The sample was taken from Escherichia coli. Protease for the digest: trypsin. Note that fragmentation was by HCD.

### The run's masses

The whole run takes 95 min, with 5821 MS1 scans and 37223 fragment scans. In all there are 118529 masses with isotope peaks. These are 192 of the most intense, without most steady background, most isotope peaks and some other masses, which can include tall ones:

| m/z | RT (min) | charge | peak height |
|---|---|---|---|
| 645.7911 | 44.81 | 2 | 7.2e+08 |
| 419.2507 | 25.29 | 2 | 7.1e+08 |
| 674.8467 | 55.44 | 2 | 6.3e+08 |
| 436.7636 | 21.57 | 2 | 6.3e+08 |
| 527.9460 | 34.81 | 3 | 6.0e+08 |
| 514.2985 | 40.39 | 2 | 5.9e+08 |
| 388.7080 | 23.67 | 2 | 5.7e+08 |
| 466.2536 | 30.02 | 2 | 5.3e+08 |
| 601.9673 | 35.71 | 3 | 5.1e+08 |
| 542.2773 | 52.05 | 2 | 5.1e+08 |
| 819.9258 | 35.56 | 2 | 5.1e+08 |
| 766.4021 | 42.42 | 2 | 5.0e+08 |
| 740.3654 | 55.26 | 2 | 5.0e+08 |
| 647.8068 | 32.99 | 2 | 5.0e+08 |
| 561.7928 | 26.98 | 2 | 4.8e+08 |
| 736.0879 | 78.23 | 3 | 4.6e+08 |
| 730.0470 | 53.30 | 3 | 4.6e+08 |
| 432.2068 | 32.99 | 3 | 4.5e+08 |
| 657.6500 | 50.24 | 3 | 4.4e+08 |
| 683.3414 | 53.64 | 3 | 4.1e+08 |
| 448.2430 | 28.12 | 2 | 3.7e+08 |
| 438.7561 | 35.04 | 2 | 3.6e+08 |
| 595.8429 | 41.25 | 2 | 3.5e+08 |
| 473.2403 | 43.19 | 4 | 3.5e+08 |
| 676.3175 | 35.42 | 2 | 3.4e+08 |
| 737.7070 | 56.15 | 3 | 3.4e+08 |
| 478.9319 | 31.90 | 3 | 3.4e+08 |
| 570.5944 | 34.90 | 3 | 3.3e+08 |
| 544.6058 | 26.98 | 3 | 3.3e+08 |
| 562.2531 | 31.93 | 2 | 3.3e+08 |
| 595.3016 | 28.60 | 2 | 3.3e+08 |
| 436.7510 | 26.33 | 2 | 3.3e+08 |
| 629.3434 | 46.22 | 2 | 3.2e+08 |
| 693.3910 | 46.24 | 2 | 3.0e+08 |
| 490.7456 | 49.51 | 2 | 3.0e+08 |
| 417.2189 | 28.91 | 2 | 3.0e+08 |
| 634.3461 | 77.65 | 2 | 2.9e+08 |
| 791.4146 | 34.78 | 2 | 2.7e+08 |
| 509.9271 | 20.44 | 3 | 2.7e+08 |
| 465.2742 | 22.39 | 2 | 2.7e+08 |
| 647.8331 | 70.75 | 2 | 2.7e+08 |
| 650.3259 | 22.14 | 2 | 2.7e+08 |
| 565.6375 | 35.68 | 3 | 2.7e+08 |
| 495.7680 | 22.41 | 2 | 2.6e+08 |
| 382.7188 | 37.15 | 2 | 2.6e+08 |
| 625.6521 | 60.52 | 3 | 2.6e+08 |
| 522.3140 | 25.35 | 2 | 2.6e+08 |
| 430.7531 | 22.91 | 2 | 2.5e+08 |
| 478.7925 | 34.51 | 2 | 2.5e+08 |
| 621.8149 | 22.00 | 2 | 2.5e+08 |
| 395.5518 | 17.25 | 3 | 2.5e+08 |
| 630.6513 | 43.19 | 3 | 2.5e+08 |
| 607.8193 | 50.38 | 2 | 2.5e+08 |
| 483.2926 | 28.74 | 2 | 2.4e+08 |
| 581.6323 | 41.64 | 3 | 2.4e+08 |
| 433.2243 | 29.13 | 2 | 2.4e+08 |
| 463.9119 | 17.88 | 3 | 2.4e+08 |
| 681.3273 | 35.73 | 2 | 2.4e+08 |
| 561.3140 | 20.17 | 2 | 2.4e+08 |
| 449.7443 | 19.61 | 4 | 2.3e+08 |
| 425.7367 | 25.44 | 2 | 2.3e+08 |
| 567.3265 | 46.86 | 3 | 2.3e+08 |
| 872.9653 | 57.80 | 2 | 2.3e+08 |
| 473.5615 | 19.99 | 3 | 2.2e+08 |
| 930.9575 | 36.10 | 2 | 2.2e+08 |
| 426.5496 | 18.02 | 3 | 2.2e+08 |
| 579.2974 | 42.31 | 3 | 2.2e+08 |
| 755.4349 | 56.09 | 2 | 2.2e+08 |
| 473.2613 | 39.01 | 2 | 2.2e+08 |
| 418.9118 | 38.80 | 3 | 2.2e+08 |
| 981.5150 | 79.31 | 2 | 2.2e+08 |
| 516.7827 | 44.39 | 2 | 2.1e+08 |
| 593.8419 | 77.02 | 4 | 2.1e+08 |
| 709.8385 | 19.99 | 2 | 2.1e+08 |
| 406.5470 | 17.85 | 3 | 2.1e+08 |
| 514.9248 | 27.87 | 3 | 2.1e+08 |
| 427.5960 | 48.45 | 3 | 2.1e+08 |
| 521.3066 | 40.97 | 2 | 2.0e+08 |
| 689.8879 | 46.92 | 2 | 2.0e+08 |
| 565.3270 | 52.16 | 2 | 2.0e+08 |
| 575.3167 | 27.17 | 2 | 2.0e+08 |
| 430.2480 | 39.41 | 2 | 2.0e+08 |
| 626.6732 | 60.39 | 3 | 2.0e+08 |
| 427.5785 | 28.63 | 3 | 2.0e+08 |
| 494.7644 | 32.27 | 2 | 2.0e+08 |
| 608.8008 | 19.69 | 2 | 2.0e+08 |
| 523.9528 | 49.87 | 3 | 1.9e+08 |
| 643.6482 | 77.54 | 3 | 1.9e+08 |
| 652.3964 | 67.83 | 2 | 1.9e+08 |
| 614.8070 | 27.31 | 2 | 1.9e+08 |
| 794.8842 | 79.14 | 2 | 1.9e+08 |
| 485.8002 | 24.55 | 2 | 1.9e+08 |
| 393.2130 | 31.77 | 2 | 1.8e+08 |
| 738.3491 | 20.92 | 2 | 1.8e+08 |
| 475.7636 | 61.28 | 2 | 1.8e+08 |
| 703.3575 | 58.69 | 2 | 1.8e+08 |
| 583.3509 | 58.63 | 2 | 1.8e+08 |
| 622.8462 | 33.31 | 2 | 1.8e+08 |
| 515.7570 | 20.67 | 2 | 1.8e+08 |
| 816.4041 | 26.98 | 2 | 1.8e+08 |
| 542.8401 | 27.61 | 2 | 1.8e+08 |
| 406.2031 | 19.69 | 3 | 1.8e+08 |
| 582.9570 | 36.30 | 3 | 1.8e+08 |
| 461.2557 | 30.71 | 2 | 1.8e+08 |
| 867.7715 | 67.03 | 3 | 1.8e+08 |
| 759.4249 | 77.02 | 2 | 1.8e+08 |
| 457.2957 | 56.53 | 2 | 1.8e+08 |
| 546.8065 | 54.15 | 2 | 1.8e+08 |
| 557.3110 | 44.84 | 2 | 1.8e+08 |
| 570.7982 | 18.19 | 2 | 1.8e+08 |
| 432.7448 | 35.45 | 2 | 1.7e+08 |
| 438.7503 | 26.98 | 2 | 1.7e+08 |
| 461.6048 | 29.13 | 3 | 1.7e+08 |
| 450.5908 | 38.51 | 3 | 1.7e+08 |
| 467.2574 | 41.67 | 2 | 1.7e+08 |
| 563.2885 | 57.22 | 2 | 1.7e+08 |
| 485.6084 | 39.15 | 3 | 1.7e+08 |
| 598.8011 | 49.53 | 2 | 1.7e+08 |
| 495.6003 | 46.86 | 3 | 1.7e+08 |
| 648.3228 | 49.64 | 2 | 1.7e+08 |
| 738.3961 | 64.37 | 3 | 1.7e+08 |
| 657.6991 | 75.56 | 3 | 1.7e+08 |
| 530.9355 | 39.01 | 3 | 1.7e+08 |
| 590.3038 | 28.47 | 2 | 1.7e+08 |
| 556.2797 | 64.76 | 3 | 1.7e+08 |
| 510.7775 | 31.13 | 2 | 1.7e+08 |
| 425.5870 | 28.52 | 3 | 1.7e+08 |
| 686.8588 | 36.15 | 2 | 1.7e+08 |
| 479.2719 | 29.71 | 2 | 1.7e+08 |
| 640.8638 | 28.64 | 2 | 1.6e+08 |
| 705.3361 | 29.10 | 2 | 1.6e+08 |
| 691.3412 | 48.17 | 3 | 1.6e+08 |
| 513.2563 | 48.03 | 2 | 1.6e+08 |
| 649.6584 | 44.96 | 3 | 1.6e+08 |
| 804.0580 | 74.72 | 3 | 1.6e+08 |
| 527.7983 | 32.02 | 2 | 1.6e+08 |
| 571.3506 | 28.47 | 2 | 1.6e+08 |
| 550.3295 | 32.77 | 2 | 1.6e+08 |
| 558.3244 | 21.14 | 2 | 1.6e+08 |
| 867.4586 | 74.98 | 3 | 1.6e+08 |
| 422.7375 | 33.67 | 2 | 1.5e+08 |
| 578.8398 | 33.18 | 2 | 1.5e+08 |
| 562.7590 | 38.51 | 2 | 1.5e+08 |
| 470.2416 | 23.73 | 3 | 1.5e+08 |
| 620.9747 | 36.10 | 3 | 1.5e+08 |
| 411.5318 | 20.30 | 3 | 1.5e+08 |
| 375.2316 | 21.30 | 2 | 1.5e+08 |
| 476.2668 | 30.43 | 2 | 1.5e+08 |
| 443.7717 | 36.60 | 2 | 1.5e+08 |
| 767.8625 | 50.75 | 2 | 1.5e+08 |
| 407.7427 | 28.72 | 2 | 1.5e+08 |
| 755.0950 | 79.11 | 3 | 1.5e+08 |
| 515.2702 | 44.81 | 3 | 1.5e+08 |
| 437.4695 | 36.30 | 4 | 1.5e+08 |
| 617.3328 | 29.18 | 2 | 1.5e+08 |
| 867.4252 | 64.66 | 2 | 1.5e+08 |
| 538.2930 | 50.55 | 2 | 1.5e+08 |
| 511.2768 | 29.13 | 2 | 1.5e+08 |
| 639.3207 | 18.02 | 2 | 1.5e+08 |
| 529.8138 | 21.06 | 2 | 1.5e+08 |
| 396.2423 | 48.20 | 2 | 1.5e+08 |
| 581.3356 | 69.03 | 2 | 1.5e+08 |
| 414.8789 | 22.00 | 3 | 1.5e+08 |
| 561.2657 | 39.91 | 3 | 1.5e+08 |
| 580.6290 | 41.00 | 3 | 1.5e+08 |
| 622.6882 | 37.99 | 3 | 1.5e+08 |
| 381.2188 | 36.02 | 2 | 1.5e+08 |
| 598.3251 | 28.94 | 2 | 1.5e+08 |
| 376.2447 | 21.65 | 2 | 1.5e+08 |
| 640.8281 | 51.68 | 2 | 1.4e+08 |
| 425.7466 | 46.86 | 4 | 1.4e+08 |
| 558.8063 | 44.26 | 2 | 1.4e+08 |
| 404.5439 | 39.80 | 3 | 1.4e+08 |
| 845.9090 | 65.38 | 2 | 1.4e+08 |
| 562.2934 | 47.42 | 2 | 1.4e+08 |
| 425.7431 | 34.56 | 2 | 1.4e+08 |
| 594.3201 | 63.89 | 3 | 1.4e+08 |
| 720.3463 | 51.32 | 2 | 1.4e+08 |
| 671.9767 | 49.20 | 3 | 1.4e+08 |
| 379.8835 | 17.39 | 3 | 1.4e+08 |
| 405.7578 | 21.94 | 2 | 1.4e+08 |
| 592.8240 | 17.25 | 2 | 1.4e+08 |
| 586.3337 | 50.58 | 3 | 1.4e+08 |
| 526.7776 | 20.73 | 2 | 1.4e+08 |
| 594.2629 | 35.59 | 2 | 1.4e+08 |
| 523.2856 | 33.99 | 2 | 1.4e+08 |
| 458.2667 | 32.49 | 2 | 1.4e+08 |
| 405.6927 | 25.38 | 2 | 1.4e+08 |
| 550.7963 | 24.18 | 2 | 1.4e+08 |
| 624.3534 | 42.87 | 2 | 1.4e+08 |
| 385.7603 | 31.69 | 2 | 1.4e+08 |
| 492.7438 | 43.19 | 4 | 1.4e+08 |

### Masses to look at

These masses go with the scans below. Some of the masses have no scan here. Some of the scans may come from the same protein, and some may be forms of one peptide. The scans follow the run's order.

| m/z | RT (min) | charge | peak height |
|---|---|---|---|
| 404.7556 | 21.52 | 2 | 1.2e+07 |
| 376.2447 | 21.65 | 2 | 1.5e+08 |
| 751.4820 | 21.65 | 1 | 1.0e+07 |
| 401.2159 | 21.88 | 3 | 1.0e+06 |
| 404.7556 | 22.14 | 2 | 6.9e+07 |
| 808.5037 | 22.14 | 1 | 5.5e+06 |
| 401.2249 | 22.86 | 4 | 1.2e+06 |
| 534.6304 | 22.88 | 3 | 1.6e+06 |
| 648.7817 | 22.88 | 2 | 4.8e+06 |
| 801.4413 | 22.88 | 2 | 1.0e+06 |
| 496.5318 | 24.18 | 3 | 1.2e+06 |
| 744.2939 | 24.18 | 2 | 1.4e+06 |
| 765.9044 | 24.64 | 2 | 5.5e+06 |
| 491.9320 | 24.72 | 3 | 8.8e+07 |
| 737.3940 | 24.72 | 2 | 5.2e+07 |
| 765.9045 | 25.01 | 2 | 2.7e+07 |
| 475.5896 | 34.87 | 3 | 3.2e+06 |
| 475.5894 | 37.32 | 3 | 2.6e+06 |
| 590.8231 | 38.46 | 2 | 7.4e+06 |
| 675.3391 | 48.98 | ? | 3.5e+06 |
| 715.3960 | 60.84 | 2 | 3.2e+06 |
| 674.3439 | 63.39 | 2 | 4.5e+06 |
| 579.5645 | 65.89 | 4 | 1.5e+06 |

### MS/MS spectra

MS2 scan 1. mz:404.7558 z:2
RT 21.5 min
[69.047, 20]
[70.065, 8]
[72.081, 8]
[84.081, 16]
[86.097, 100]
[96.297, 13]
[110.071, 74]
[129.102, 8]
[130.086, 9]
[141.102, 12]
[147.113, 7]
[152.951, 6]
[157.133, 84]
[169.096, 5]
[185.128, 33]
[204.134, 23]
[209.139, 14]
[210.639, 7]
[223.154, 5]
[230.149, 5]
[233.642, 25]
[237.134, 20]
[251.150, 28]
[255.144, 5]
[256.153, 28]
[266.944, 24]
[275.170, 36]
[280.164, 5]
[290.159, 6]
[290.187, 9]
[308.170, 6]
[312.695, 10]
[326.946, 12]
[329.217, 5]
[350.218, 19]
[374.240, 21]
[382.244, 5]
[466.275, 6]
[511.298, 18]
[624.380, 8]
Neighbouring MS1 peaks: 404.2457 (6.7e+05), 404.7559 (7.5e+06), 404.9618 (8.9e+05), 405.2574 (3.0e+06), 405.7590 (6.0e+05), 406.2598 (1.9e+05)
Candidates, best first: unidentified

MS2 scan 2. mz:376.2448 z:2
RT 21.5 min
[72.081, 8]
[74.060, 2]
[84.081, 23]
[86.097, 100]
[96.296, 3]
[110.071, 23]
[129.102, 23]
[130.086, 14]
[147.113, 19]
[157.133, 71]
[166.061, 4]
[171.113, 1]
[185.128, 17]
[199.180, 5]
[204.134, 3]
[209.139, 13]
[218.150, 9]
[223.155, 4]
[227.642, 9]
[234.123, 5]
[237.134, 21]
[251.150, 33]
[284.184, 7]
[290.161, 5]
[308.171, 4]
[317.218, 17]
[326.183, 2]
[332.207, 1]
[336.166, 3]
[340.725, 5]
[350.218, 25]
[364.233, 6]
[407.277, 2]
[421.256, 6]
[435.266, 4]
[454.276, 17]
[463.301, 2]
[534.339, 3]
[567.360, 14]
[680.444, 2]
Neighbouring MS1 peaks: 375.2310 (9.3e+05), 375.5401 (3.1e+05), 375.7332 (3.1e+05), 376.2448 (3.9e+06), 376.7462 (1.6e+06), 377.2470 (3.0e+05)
Candidates, best first:
* ALLHVAK | very high
Protein: Dihydrolipoyl dehydrogenase (lpdA, P0A9P2)
Matched peaks:
ion	m/z
V immonium	72.081
K-NH3 immonium	84.081
L/I immonium	86.097
H immonium	110.071
y1-H2O	129.102
y1-NH3	130.086
y1	147.113
a2	157.133
internal VA	171.113
b2	185.128
internal HV-CO	209.139
y2	218.150
internal LH-CO	223.155
y4^2	227.642
internal HV	237.134
internal LH	251.150
y5^2	284.184
internal HVA	308.171
y3	317.218
y6^2	340.725
internal LHV	350.218
internal LLH	364.233
a4	407.277
internal LHVA	421.256
b4	435.266
y4	454.276
internal LLHV	463.301
b5	534.339
y5	567.360
y6	680.444

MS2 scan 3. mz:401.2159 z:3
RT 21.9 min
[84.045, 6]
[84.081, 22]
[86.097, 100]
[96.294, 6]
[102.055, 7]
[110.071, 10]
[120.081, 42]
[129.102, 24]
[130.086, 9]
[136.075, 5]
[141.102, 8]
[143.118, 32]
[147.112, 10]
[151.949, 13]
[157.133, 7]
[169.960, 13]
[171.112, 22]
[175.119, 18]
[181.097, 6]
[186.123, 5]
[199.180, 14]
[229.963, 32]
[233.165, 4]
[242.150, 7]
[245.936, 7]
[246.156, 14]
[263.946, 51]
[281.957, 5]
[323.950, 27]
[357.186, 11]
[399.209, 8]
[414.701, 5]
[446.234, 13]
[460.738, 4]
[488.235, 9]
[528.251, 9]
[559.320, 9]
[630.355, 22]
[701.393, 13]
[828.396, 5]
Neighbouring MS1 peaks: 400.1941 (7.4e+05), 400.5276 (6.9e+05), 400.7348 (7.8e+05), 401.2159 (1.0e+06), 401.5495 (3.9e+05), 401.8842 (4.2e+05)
Candidates, best first:
* LIFDK[+57.0215]ESHR | moderate
Protein: Dihydrolipoyl dehydrogenase (lpdA, P0A9P2), if the peptide is right
Matched peaks:
ion	m/z
E-H2O immonium	84.045
L/I immonium	86.097
E immonium	102.055
H immonium	110.071
F immonium	120.081
y1	175.119
a2	199.180
y5^2	357.186
y3	399.209
y6^2	414.701
y7^2	488.235
y4	528.251
y6	828.396

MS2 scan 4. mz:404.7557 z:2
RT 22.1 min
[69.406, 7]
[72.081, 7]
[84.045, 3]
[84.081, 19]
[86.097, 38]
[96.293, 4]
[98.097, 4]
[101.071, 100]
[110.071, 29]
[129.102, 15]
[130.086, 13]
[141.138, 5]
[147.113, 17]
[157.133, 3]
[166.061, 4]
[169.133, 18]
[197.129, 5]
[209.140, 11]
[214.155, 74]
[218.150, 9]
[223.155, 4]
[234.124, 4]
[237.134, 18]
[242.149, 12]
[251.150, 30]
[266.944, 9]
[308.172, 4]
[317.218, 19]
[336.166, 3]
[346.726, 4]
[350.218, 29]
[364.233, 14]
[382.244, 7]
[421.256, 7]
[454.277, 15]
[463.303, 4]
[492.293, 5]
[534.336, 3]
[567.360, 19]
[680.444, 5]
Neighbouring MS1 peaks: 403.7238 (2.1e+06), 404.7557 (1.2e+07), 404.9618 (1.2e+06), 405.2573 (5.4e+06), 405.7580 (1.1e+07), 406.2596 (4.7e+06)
Relative to scan 2, the neutral mass is about 57.02 Da heavier. The peaks in common include that scan's y1, y2, y3, y4, y5 and y6. Shifted by that mass: scan 2's b2 to 242.149, b4 to 492.293.
Candidates, best first:
* [+57.0215]-ALLHVAK | high
Protein: Dihydrolipoyl dehydrogenase (lpdA, P0A9P2)
Matched peaks:
ion	m/z
V immonium	72.081
K-NH3 immonium	84.081
L/I immonium	86.097
a1	101.071
H immonium	110.071
y1-H2O	129.102
y1-NH3	130.086
y1	147.113
internal HV-CO	209.140
a2	214.155
y2	218.150
internal LH-CO	223.155
internal HV	237.134
b2	242.149
internal LH	251.150
internal HVA	308.172
y3	317.218
internal LHV	350.218
internal LLH	364.233
internal LHVA	421.256
y4	454.277
internal LLHV	463.303
b4	492.293
y5	567.360
y6	680.444

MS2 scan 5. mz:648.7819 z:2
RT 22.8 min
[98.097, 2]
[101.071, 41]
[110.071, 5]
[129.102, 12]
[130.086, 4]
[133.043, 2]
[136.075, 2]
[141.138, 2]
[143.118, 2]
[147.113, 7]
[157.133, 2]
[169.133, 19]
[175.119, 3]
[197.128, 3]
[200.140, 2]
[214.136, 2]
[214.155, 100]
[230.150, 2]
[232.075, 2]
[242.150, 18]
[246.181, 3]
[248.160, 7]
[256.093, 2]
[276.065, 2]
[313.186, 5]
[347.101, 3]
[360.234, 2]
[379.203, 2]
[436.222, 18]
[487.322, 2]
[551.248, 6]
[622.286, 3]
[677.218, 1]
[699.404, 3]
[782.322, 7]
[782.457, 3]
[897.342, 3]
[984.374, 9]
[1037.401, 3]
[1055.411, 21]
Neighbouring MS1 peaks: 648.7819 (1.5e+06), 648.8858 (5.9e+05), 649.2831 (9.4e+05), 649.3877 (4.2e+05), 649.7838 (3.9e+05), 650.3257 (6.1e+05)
Candidates, best first:
* [+57.0215]-AIASDC[+57.0215]ADGMTK | moderate
Protein: Dihydrolipoyl dehydrogenase (lpdA, P0A9P2), if the peptide is right
Matched peaks:
ion	m/z
a1	101.071
y1-H2O	129.102
y1-NH3	130.086
C(cam) immonium	133.043
y1	147.113
a2	214.155
y2-H2O	230.150
internal C[+57.0215]A	232.075
b2	242.150
y2	248.160
internal DC[+57.0215]	276.065
b3	313.186
internal DC[+57.0215]A	347.101
y3	379.203
y4	436.222
y5	551.248
y6	622.286
y7	782.322
y8	897.342
y9	984.374
y10-H2O	1037.401
y10	1055.411

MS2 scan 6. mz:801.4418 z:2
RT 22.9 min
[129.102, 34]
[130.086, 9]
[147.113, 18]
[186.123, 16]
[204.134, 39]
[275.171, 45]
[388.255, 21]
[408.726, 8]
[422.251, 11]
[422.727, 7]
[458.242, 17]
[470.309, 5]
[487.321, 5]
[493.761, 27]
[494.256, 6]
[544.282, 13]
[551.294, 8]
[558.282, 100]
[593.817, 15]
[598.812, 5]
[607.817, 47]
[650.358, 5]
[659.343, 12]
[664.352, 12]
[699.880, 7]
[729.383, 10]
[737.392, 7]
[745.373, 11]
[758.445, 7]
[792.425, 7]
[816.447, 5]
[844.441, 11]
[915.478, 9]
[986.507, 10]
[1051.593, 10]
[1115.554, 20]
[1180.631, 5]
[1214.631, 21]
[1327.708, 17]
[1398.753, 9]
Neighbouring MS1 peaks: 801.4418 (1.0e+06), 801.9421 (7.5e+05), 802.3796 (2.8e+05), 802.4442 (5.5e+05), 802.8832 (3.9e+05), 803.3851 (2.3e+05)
Candidates, best first:
* KGVHEGHVAAEVIAGK | very high
Protein: Dihydrolipoyl dehydrogenase (lpdA, P0A9P2)
Matched peaks:
ion	m/z
y1-H2O	129.102
y1-NH3	130.086
y1	147.113
b2	186.123
y2	204.134
y3	275.171
y4	388.255
b4	422.251
b8^2	422.727
b9^2	458.242
y5	487.321
b10^2	493.761
b5	551.294
b11^2	558.282
b12-H2O^2	598.812
b12^2	607.817
y13^2	659.343
b13^2	664.352
b14^2	699.880
y15^2	737.392
b7	745.373
y8	758.445
a8	816.447
b8	844.441
b9	915.478
b10	986.507
y11	1051.593
b11	1115.554
y12	1180.631
b12	1214.631
b13	1327.708
b14	1398.753

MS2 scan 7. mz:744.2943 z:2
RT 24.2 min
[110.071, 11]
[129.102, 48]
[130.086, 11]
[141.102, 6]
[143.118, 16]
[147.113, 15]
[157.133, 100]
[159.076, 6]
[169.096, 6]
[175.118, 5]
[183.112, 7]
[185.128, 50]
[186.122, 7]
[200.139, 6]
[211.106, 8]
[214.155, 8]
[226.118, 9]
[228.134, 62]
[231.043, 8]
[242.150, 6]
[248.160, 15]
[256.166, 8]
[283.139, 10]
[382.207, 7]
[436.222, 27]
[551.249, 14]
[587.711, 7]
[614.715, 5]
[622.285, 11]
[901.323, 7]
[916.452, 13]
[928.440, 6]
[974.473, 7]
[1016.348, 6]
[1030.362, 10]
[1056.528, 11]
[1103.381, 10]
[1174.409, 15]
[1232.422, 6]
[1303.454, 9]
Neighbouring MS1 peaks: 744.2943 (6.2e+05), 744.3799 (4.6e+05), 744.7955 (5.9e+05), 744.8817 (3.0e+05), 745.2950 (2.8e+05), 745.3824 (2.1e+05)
Candidates, best first:
* AIASDC[+305.0682]ADGMTK | high
Protein: Dihydrolipoyl dehydrogenase (lpdA, P0A9P2)
Matched peaks:
ion	m/z
y1-H2O	129.102
y1-NH3	130.086
y1	147.113
a2	157.133
internal AS	159.076
b2	185.128
y2	248.160
b3	256.166
y4	436.222
y5	551.249
y6	622.285
y7	1030.362
y9	1232.422
y10	1303.454

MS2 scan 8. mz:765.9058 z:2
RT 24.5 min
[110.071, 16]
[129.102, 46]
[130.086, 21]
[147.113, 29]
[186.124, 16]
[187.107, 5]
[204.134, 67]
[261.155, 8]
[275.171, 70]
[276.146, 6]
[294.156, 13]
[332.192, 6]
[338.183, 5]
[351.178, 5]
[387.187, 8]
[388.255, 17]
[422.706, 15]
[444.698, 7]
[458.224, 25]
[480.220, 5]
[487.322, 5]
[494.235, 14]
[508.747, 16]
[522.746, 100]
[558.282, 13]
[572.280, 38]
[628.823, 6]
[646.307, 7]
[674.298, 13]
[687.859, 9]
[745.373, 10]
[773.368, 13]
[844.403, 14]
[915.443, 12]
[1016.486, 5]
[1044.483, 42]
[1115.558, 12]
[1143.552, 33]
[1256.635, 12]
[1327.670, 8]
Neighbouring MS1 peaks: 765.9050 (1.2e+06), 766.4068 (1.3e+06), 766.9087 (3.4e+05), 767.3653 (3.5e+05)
Relative to scan 6, the neutral mass is about 71.07 Da lighter. Recurring here: that scan's y1, y2, y3, y4 and y5. Shifted by that mass, divided by the ion's charge: that scan's b5 to 480.220, b7 to 674.298 (b6 here), b8 to 773.368 (b7 here), b8^2 to 387.187 (b7^2 here), b9 to 844.403 (b8 here).
Candidates, best first:
* GVHEGH[+57.0215]VAAEVIAGK | low
* GVHE[+57.0215]GHVAAEVIAGK | very low
The doubt is over which residue is modified.
Protein: Dihydrolipoyl dehydrogenase (lpdA, P0A9P2), if the peptide is right
Matched peaks, taking the likeliest candidate:
ion	m/z
H immonium	110.071
a2	129.102
y1-NH3	130.086
y1	147.113
y2-H2O	186.124
y2-NH3	187.107
y2	204.134
y3	275.171
b3-H2O	276.146
b3	294.156
internal GH[+57.0215]V	351.178
b7^2	387.187
y4	388.255
b8^2	422.706
b9^2	458.224
b5	480.220
y5	487.322
b10^2	522.746
b11^2	572.280
b12^2	628.823
a6	646.307
b6	674.298
y13^2	687.859
a7	745.373
b7	773.368
b8	844.403
b9	915.443
a10	1016.486
b10	1044.483
a11	1115.558
b11	1143.552
b12	1256.635
b13	1327.670

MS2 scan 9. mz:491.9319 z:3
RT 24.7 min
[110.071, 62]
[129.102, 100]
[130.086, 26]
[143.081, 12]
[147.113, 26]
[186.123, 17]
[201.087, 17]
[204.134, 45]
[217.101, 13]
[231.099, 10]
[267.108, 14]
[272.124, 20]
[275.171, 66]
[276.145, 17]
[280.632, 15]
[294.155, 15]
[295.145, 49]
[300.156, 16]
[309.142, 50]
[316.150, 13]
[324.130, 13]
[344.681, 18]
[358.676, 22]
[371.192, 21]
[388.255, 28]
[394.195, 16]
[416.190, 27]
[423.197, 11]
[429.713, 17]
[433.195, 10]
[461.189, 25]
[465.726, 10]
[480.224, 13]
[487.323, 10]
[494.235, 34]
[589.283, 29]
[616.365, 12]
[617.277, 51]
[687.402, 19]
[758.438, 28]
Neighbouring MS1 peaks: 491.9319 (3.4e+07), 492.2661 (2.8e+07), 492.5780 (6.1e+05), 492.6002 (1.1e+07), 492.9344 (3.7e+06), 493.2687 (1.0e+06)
Compared with scan 6, the neutral mass is about 128.10 Da lighter. The peaks in common include scan 6's y1, y2, y3, y4, y5 and y8. Shifted by that mass, divided by the ion's charge: scan 6's b4 to 294.155 (b3 here), b5 to 423.197 (b4 here), b7 to 617.277 (b6 here), b8^2 to 358.676 (b7^2 here), b9^2 to 394.195 (b8^2 here).
Candidates, best first:
* GVHEGHVAAEVIAGK | very high
Protein: Dihydrolipoyl dehydrogenase (lpdA, P0A9P2)
Matched peaks:
ion	m/z
H immonium	110.071
a2	129.102
y1-NH3	130.086
internal AA	143.081
y1	147.113
y2-H2O	186.123
internal AE	201.087
y2	204.134
internal HE	267.108
internal AAE	272.124
y3	275.171
b3-H2O	276.145
b3	294.155
internal AEV	300.156
b6^2	309.142
internal HEG	324.130
b7^2	358.676
internal VAAE	371.192
y4	388.255
b8^2	394.195
b4	423.197
b9^2	429.713
internal HEGH	461.189
b5	480.224
y5	487.323
b10^2	494.235
a6	589.283
y6	616.365
b6	617.277
y7	687.402
y8	758.438

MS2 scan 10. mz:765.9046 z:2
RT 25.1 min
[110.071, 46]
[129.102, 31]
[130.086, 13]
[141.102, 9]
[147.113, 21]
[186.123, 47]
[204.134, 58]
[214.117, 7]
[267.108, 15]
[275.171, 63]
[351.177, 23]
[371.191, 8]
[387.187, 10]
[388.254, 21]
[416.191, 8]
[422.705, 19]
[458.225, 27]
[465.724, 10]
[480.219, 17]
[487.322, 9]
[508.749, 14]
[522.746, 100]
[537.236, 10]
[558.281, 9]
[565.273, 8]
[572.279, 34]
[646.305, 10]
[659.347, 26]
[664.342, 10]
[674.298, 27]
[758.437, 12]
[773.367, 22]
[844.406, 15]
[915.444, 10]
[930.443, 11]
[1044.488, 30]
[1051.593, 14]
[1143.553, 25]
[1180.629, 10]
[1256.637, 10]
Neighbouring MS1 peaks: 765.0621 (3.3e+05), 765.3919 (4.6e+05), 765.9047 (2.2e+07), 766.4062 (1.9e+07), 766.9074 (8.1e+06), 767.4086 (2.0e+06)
Against scan 9, this peptide measures about 57.02 Da heavier. Shared peaks include that scan's y1, y2, y3, y4, y5 and y8. Moved by the same mass, divided by the ion's charge: scan 9's b3 to 351.177, b4 to 480.219, b5 to 537.236, b6 to 674.298, b7^2 to 387.187.
Candidates, best first:
* [+57.0215]-GVHEGHVAAEVIAGK | moderate
Protein: Dihydrolipoyl dehydrogenase (lpdA, P0A9P2), if the peptide is right
Matched peaks:
ion	m/z
H immonium	110.071
y1-H2O	129.102
y1-NH3	130.086
y1	147.113
a2	186.123
y2	204.134
b2	214.117
internal HE	267.108
y3	275.171
b3	351.177
internal VAAE	371.191
b7^2	387.187
y4	388.254
b8^2	422.705
b9^2	458.225
b4	480.219
y5	487.322
b10^2	522.746
b5	537.236
b11^2	572.279
a6	646.305
y13^2	659.347
b13^2	664.342
b6	674.298
y8	758.437
b7	773.367
b8	844.406
b9	915.444
b10	1044.488
y11	1051.593
b11	1143.553
y12	1180.629
b12	1256.637

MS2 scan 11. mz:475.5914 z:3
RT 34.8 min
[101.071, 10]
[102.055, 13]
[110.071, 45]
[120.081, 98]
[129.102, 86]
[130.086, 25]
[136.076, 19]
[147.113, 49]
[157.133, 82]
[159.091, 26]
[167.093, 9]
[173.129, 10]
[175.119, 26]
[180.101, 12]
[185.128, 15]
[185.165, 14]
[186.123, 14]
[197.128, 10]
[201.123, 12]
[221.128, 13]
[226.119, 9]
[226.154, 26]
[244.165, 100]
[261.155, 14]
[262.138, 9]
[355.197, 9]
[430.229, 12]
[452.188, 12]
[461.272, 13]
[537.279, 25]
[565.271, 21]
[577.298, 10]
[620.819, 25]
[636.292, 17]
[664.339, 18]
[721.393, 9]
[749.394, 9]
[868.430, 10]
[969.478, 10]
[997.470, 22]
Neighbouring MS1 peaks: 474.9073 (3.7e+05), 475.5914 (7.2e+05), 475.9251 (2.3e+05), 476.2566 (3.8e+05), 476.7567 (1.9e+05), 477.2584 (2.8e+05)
Candidates, best first:
* ALAEH[+57.0215]GIVFGEPK | low
* ALAE[+57.0215]HGIVFGEPK | very low
The doubt is over which residue is modified.
Protein: Dihydrolipoyl dehydrogenase (lpdA, P0A9P2), if the peptide is right
Matched peaks, taking the likeliest candidate:
ion	m/z
E immonium	102.055
H immonium	110.071
F immonium	120.081
y1-H2O	129.102
y1-NH3	130.086
y1	147.113
a2	157.133
b2	185.128
y2-H2O	226.154
y2	244.165
y3-H2O	355.197
y4	430.229
internal AEH[+57.0215]G	452.188
y5	577.298
y11^2	620.819
a7	721.393
b7	749.394

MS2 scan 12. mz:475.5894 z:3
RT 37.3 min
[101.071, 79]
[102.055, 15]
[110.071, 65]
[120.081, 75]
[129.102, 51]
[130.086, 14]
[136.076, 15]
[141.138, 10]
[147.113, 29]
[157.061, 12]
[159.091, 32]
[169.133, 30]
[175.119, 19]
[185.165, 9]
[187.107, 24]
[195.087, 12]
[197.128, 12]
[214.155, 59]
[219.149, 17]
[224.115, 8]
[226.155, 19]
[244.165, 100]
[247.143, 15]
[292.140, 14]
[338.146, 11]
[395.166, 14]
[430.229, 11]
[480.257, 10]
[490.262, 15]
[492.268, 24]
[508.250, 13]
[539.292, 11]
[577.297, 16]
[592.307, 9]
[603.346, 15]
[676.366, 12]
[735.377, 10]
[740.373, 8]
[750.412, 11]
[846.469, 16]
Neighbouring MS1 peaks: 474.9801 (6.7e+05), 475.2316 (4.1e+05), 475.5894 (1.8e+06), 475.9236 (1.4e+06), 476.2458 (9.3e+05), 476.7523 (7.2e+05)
Candidates, best first:
* [+57.0215]-ALAEHGIVFGEPK | moderate
Protein: Dihydrolipoyl dehydrogenase (lpdA, P0A9P2), if the peptide is right
Matched peaks:
ion	m/z
a1	101.071
E immonium	102.055
H immonium	110.071
F immonium	120.081
y1-H2O	129.102
y1-NH3	130.086
y1	147.113
y3^2	187.107
internal HG	195.087
a2	214.155
internal VF-CO	219.149
y2-H2O	226.155
y2	244.165
internal VF	247.143
internal AEH	338.146
internal AEHG	395.166
y4	430.229
y9^2	492.268
y5	577.297
y11^2	592.307
y6	676.366
y8	846.469

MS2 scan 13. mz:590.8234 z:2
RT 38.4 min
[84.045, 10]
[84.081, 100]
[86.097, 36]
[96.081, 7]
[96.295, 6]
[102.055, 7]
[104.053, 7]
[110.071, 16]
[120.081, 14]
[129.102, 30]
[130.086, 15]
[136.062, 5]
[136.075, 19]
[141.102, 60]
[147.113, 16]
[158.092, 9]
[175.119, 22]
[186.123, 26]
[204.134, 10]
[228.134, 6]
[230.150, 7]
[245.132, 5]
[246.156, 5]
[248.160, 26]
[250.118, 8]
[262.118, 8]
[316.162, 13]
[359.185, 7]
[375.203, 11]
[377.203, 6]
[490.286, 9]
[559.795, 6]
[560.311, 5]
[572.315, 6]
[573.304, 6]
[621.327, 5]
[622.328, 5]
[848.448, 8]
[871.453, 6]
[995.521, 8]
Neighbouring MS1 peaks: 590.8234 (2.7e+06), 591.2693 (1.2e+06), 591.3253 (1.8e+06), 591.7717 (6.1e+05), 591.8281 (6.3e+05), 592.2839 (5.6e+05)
Candidates, best first:
* [+57.0215]-KFNLMLETK | moderate
* K[+57.0215]FNLMLETK | very low
The doubt is over which residue is modified.
Protein: Dihydrolipoyl dehydrogenase (lpdA, P0A9P2)
Matched peaks, taking the likeliest candidate:
ion	m/z
E-H2O immonium	84.045
K-NH3 immonium	84.081
L/I immonium	86.097
E immonium	102.055
M immonium	104.053
F immonium	120.081
y1-H2O	129.102
y1-NH3	130.086
y1	147.113
b1	186.123
y2-H2O	230.150
y2	248.160
b2-NH3	316.162
internal FNL	375.203
y3	377.203
y4	490.286
y5	621.327
y7	848.448
y8	995.521

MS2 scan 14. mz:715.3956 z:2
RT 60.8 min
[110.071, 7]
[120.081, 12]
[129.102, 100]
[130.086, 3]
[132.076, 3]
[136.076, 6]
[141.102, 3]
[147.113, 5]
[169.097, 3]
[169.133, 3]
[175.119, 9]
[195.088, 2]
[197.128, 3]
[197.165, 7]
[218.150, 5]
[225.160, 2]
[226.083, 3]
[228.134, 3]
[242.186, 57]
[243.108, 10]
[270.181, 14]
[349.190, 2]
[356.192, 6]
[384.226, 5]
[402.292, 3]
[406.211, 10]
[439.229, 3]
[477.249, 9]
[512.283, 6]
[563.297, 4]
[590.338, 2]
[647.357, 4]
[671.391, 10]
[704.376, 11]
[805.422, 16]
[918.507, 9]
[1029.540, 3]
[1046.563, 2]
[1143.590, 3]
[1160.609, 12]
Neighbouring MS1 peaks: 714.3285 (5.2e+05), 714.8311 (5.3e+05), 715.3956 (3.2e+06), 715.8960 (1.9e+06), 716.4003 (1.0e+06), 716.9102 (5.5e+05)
Candidates, best first:
* [+57.0215]-VINQLTGGLAGMAK | moderate
Protein: Dihydrolipoyl dehydrogenase (lpdA, P0A9P2), if the peptide is right
Matched peaks:
ion	m/z
a1	129.102
y1-NH3	130.086
y1	147.113
y2	218.150
internal IN	228.134
a2	242.186
internal NQ	243.108
b2	270.181
y3	349.190
internal INQ	356.192
b3	384.226
y4	406.211
y5	477.249
b4	512.283
y6	590.338
y7	647.357
y8	704.376
y9	805.422
y10	918.507
y11-NH3	1029.540
y11	1046.563
y12-NH3	1143.590
y12	1160.609

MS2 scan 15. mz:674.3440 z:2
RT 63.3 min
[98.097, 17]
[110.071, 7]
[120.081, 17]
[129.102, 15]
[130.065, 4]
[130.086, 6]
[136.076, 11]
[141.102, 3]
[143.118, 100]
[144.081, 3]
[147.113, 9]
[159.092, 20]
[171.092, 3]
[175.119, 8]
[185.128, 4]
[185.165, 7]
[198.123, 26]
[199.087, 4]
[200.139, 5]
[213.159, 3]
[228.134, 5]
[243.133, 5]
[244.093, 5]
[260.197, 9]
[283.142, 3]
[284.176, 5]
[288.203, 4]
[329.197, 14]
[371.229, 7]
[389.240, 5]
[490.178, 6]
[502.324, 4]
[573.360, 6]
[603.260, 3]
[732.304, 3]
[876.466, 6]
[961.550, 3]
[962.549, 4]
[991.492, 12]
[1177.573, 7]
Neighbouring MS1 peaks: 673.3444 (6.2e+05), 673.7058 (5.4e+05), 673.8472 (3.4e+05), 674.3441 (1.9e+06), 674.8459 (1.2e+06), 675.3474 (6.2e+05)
Candidates, best first:
* [+57.0215]-IWDSTDALELK | high
Protein: Dihydrolipoyl dehydrogenase (lpdA, P0A9P2)
Matched peaks:
ion	m/z
y1-H2O	129.102
y1-NH3	130.086
a1	143.118
y1	147.113
W immonium	159.092
internal AL	185.128
internal LE	243.133
y2	260.197
a2	329.197
y3-H2O	371.229
y3	389.240
y4	502.324
y5	573.360
y8	876.466
y9	991.492
y10	1177.573

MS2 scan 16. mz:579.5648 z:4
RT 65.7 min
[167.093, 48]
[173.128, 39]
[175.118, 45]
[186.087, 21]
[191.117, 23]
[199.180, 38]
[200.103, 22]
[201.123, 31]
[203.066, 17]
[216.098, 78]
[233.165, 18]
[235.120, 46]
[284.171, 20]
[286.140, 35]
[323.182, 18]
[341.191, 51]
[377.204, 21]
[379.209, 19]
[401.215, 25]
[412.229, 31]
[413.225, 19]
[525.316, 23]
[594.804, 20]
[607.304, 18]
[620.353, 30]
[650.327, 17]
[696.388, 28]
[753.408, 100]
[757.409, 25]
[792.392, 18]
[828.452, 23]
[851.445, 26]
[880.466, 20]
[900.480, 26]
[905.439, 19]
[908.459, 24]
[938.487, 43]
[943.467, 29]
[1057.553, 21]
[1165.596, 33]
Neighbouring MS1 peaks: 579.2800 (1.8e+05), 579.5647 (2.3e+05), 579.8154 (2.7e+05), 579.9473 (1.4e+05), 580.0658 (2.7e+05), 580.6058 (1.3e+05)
Candidates, best first:
* TNVPHIFAIGDIVGQPMLAH[+57.0215]K | low
Protein: Dihydrolipoyl dehydrogenase (lpdA, P0A9P2), if the peptide is right
Matched peaks:
ion	m/z
b2	216.098
internal IGD	286.140
y2-H2O	323.182
y2	341.191
y6^2	377.204
internal LAH[+57.0215]	379.209
y3	412.229
y4	525.316
internal PMLAH[+57.0215]	607.304
y6	753.408
b7-NH3	792.392
b8	880.466
y8	938.487
b11	1165.596

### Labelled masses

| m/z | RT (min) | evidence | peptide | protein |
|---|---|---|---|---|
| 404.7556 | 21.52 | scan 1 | no label | - |
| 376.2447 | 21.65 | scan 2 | ALLHVAK | lpdA |
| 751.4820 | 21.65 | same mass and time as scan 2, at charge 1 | ALLHVAK | lpdA |
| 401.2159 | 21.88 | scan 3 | LIFDK[+57.0215]ESHR (uncertain) | lpdA, if the peptide is right |
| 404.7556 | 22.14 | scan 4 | [+57.0215]-ALLHVAK | lpdA |
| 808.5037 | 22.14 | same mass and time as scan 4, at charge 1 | [+57.0215]-ALLHVAK | lpdA |
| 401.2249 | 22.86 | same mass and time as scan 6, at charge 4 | KGVHEGHVAAEVIAGK | lpdA |
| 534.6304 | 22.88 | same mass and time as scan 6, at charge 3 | KGVHEGHVAAEVIAGK | lpdA |
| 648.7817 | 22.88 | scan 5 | [+57.0215]-AIASDC[+57.0215]ADGMTK (uncertain) | lpdA, if the peptide is right |
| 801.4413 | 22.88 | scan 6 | KGVHEGHVAAEVIAGK | lpdA |
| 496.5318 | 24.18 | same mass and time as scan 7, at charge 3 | AIASDC[+305.0682]ADGMTK | lpdA |
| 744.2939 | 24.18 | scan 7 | AIASDC[+305.0682]ADGMTK | lpdA |
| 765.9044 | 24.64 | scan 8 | GVHEGH[+57.0215]VAAEVIAGK (uncertain) | lpdA, if the peptide is right |
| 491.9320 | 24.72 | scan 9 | GVHEGHVAAEVIAGK | lpdA |
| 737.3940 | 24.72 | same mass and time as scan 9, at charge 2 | GVHEGHVAAEVIAGK | lpdA |
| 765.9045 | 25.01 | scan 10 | [+57.0215]-GVHEGHVAAEVIAGK (uncertain) | lpdA, if the peptide is right |
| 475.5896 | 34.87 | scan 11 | ALAEH[+57.0215]GIVFGEPK (uncertain) | lpdA, if the peptide is right |
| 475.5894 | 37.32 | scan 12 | [+57.0215]-ALAEHGIVFGEPK (uncertain) | lpdA, if the peptide is right |
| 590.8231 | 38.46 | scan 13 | [+57.0215]-KFNLMLETK (site uncertain) | lpdA |
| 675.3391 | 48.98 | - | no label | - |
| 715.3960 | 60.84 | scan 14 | [+57.0215]-VINQLTGGLAGMAK (uncertain) | lpdA, if the peptide is right |
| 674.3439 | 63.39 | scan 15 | [+57.0215]-IWDSTDALELK | lpdA |
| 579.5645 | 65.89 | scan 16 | TNVPHIFAIGDIVGQPMLAH[+57.0215]K (only a guess) | lpdA, if the peptide is right |

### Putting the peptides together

- Scans 2, 4, 6, 7, 9, 13 and 15: 6 peptides of Dihydrolipoyl dehydrogenase (lpdA, P0A9P2). These scans cover residues 55-61, 162-172, 229-237, 323-338 and 387-398 of its 474 residues. Scans 3, 5, 8, 10, 11, 12, 14 and 16 may belong here too.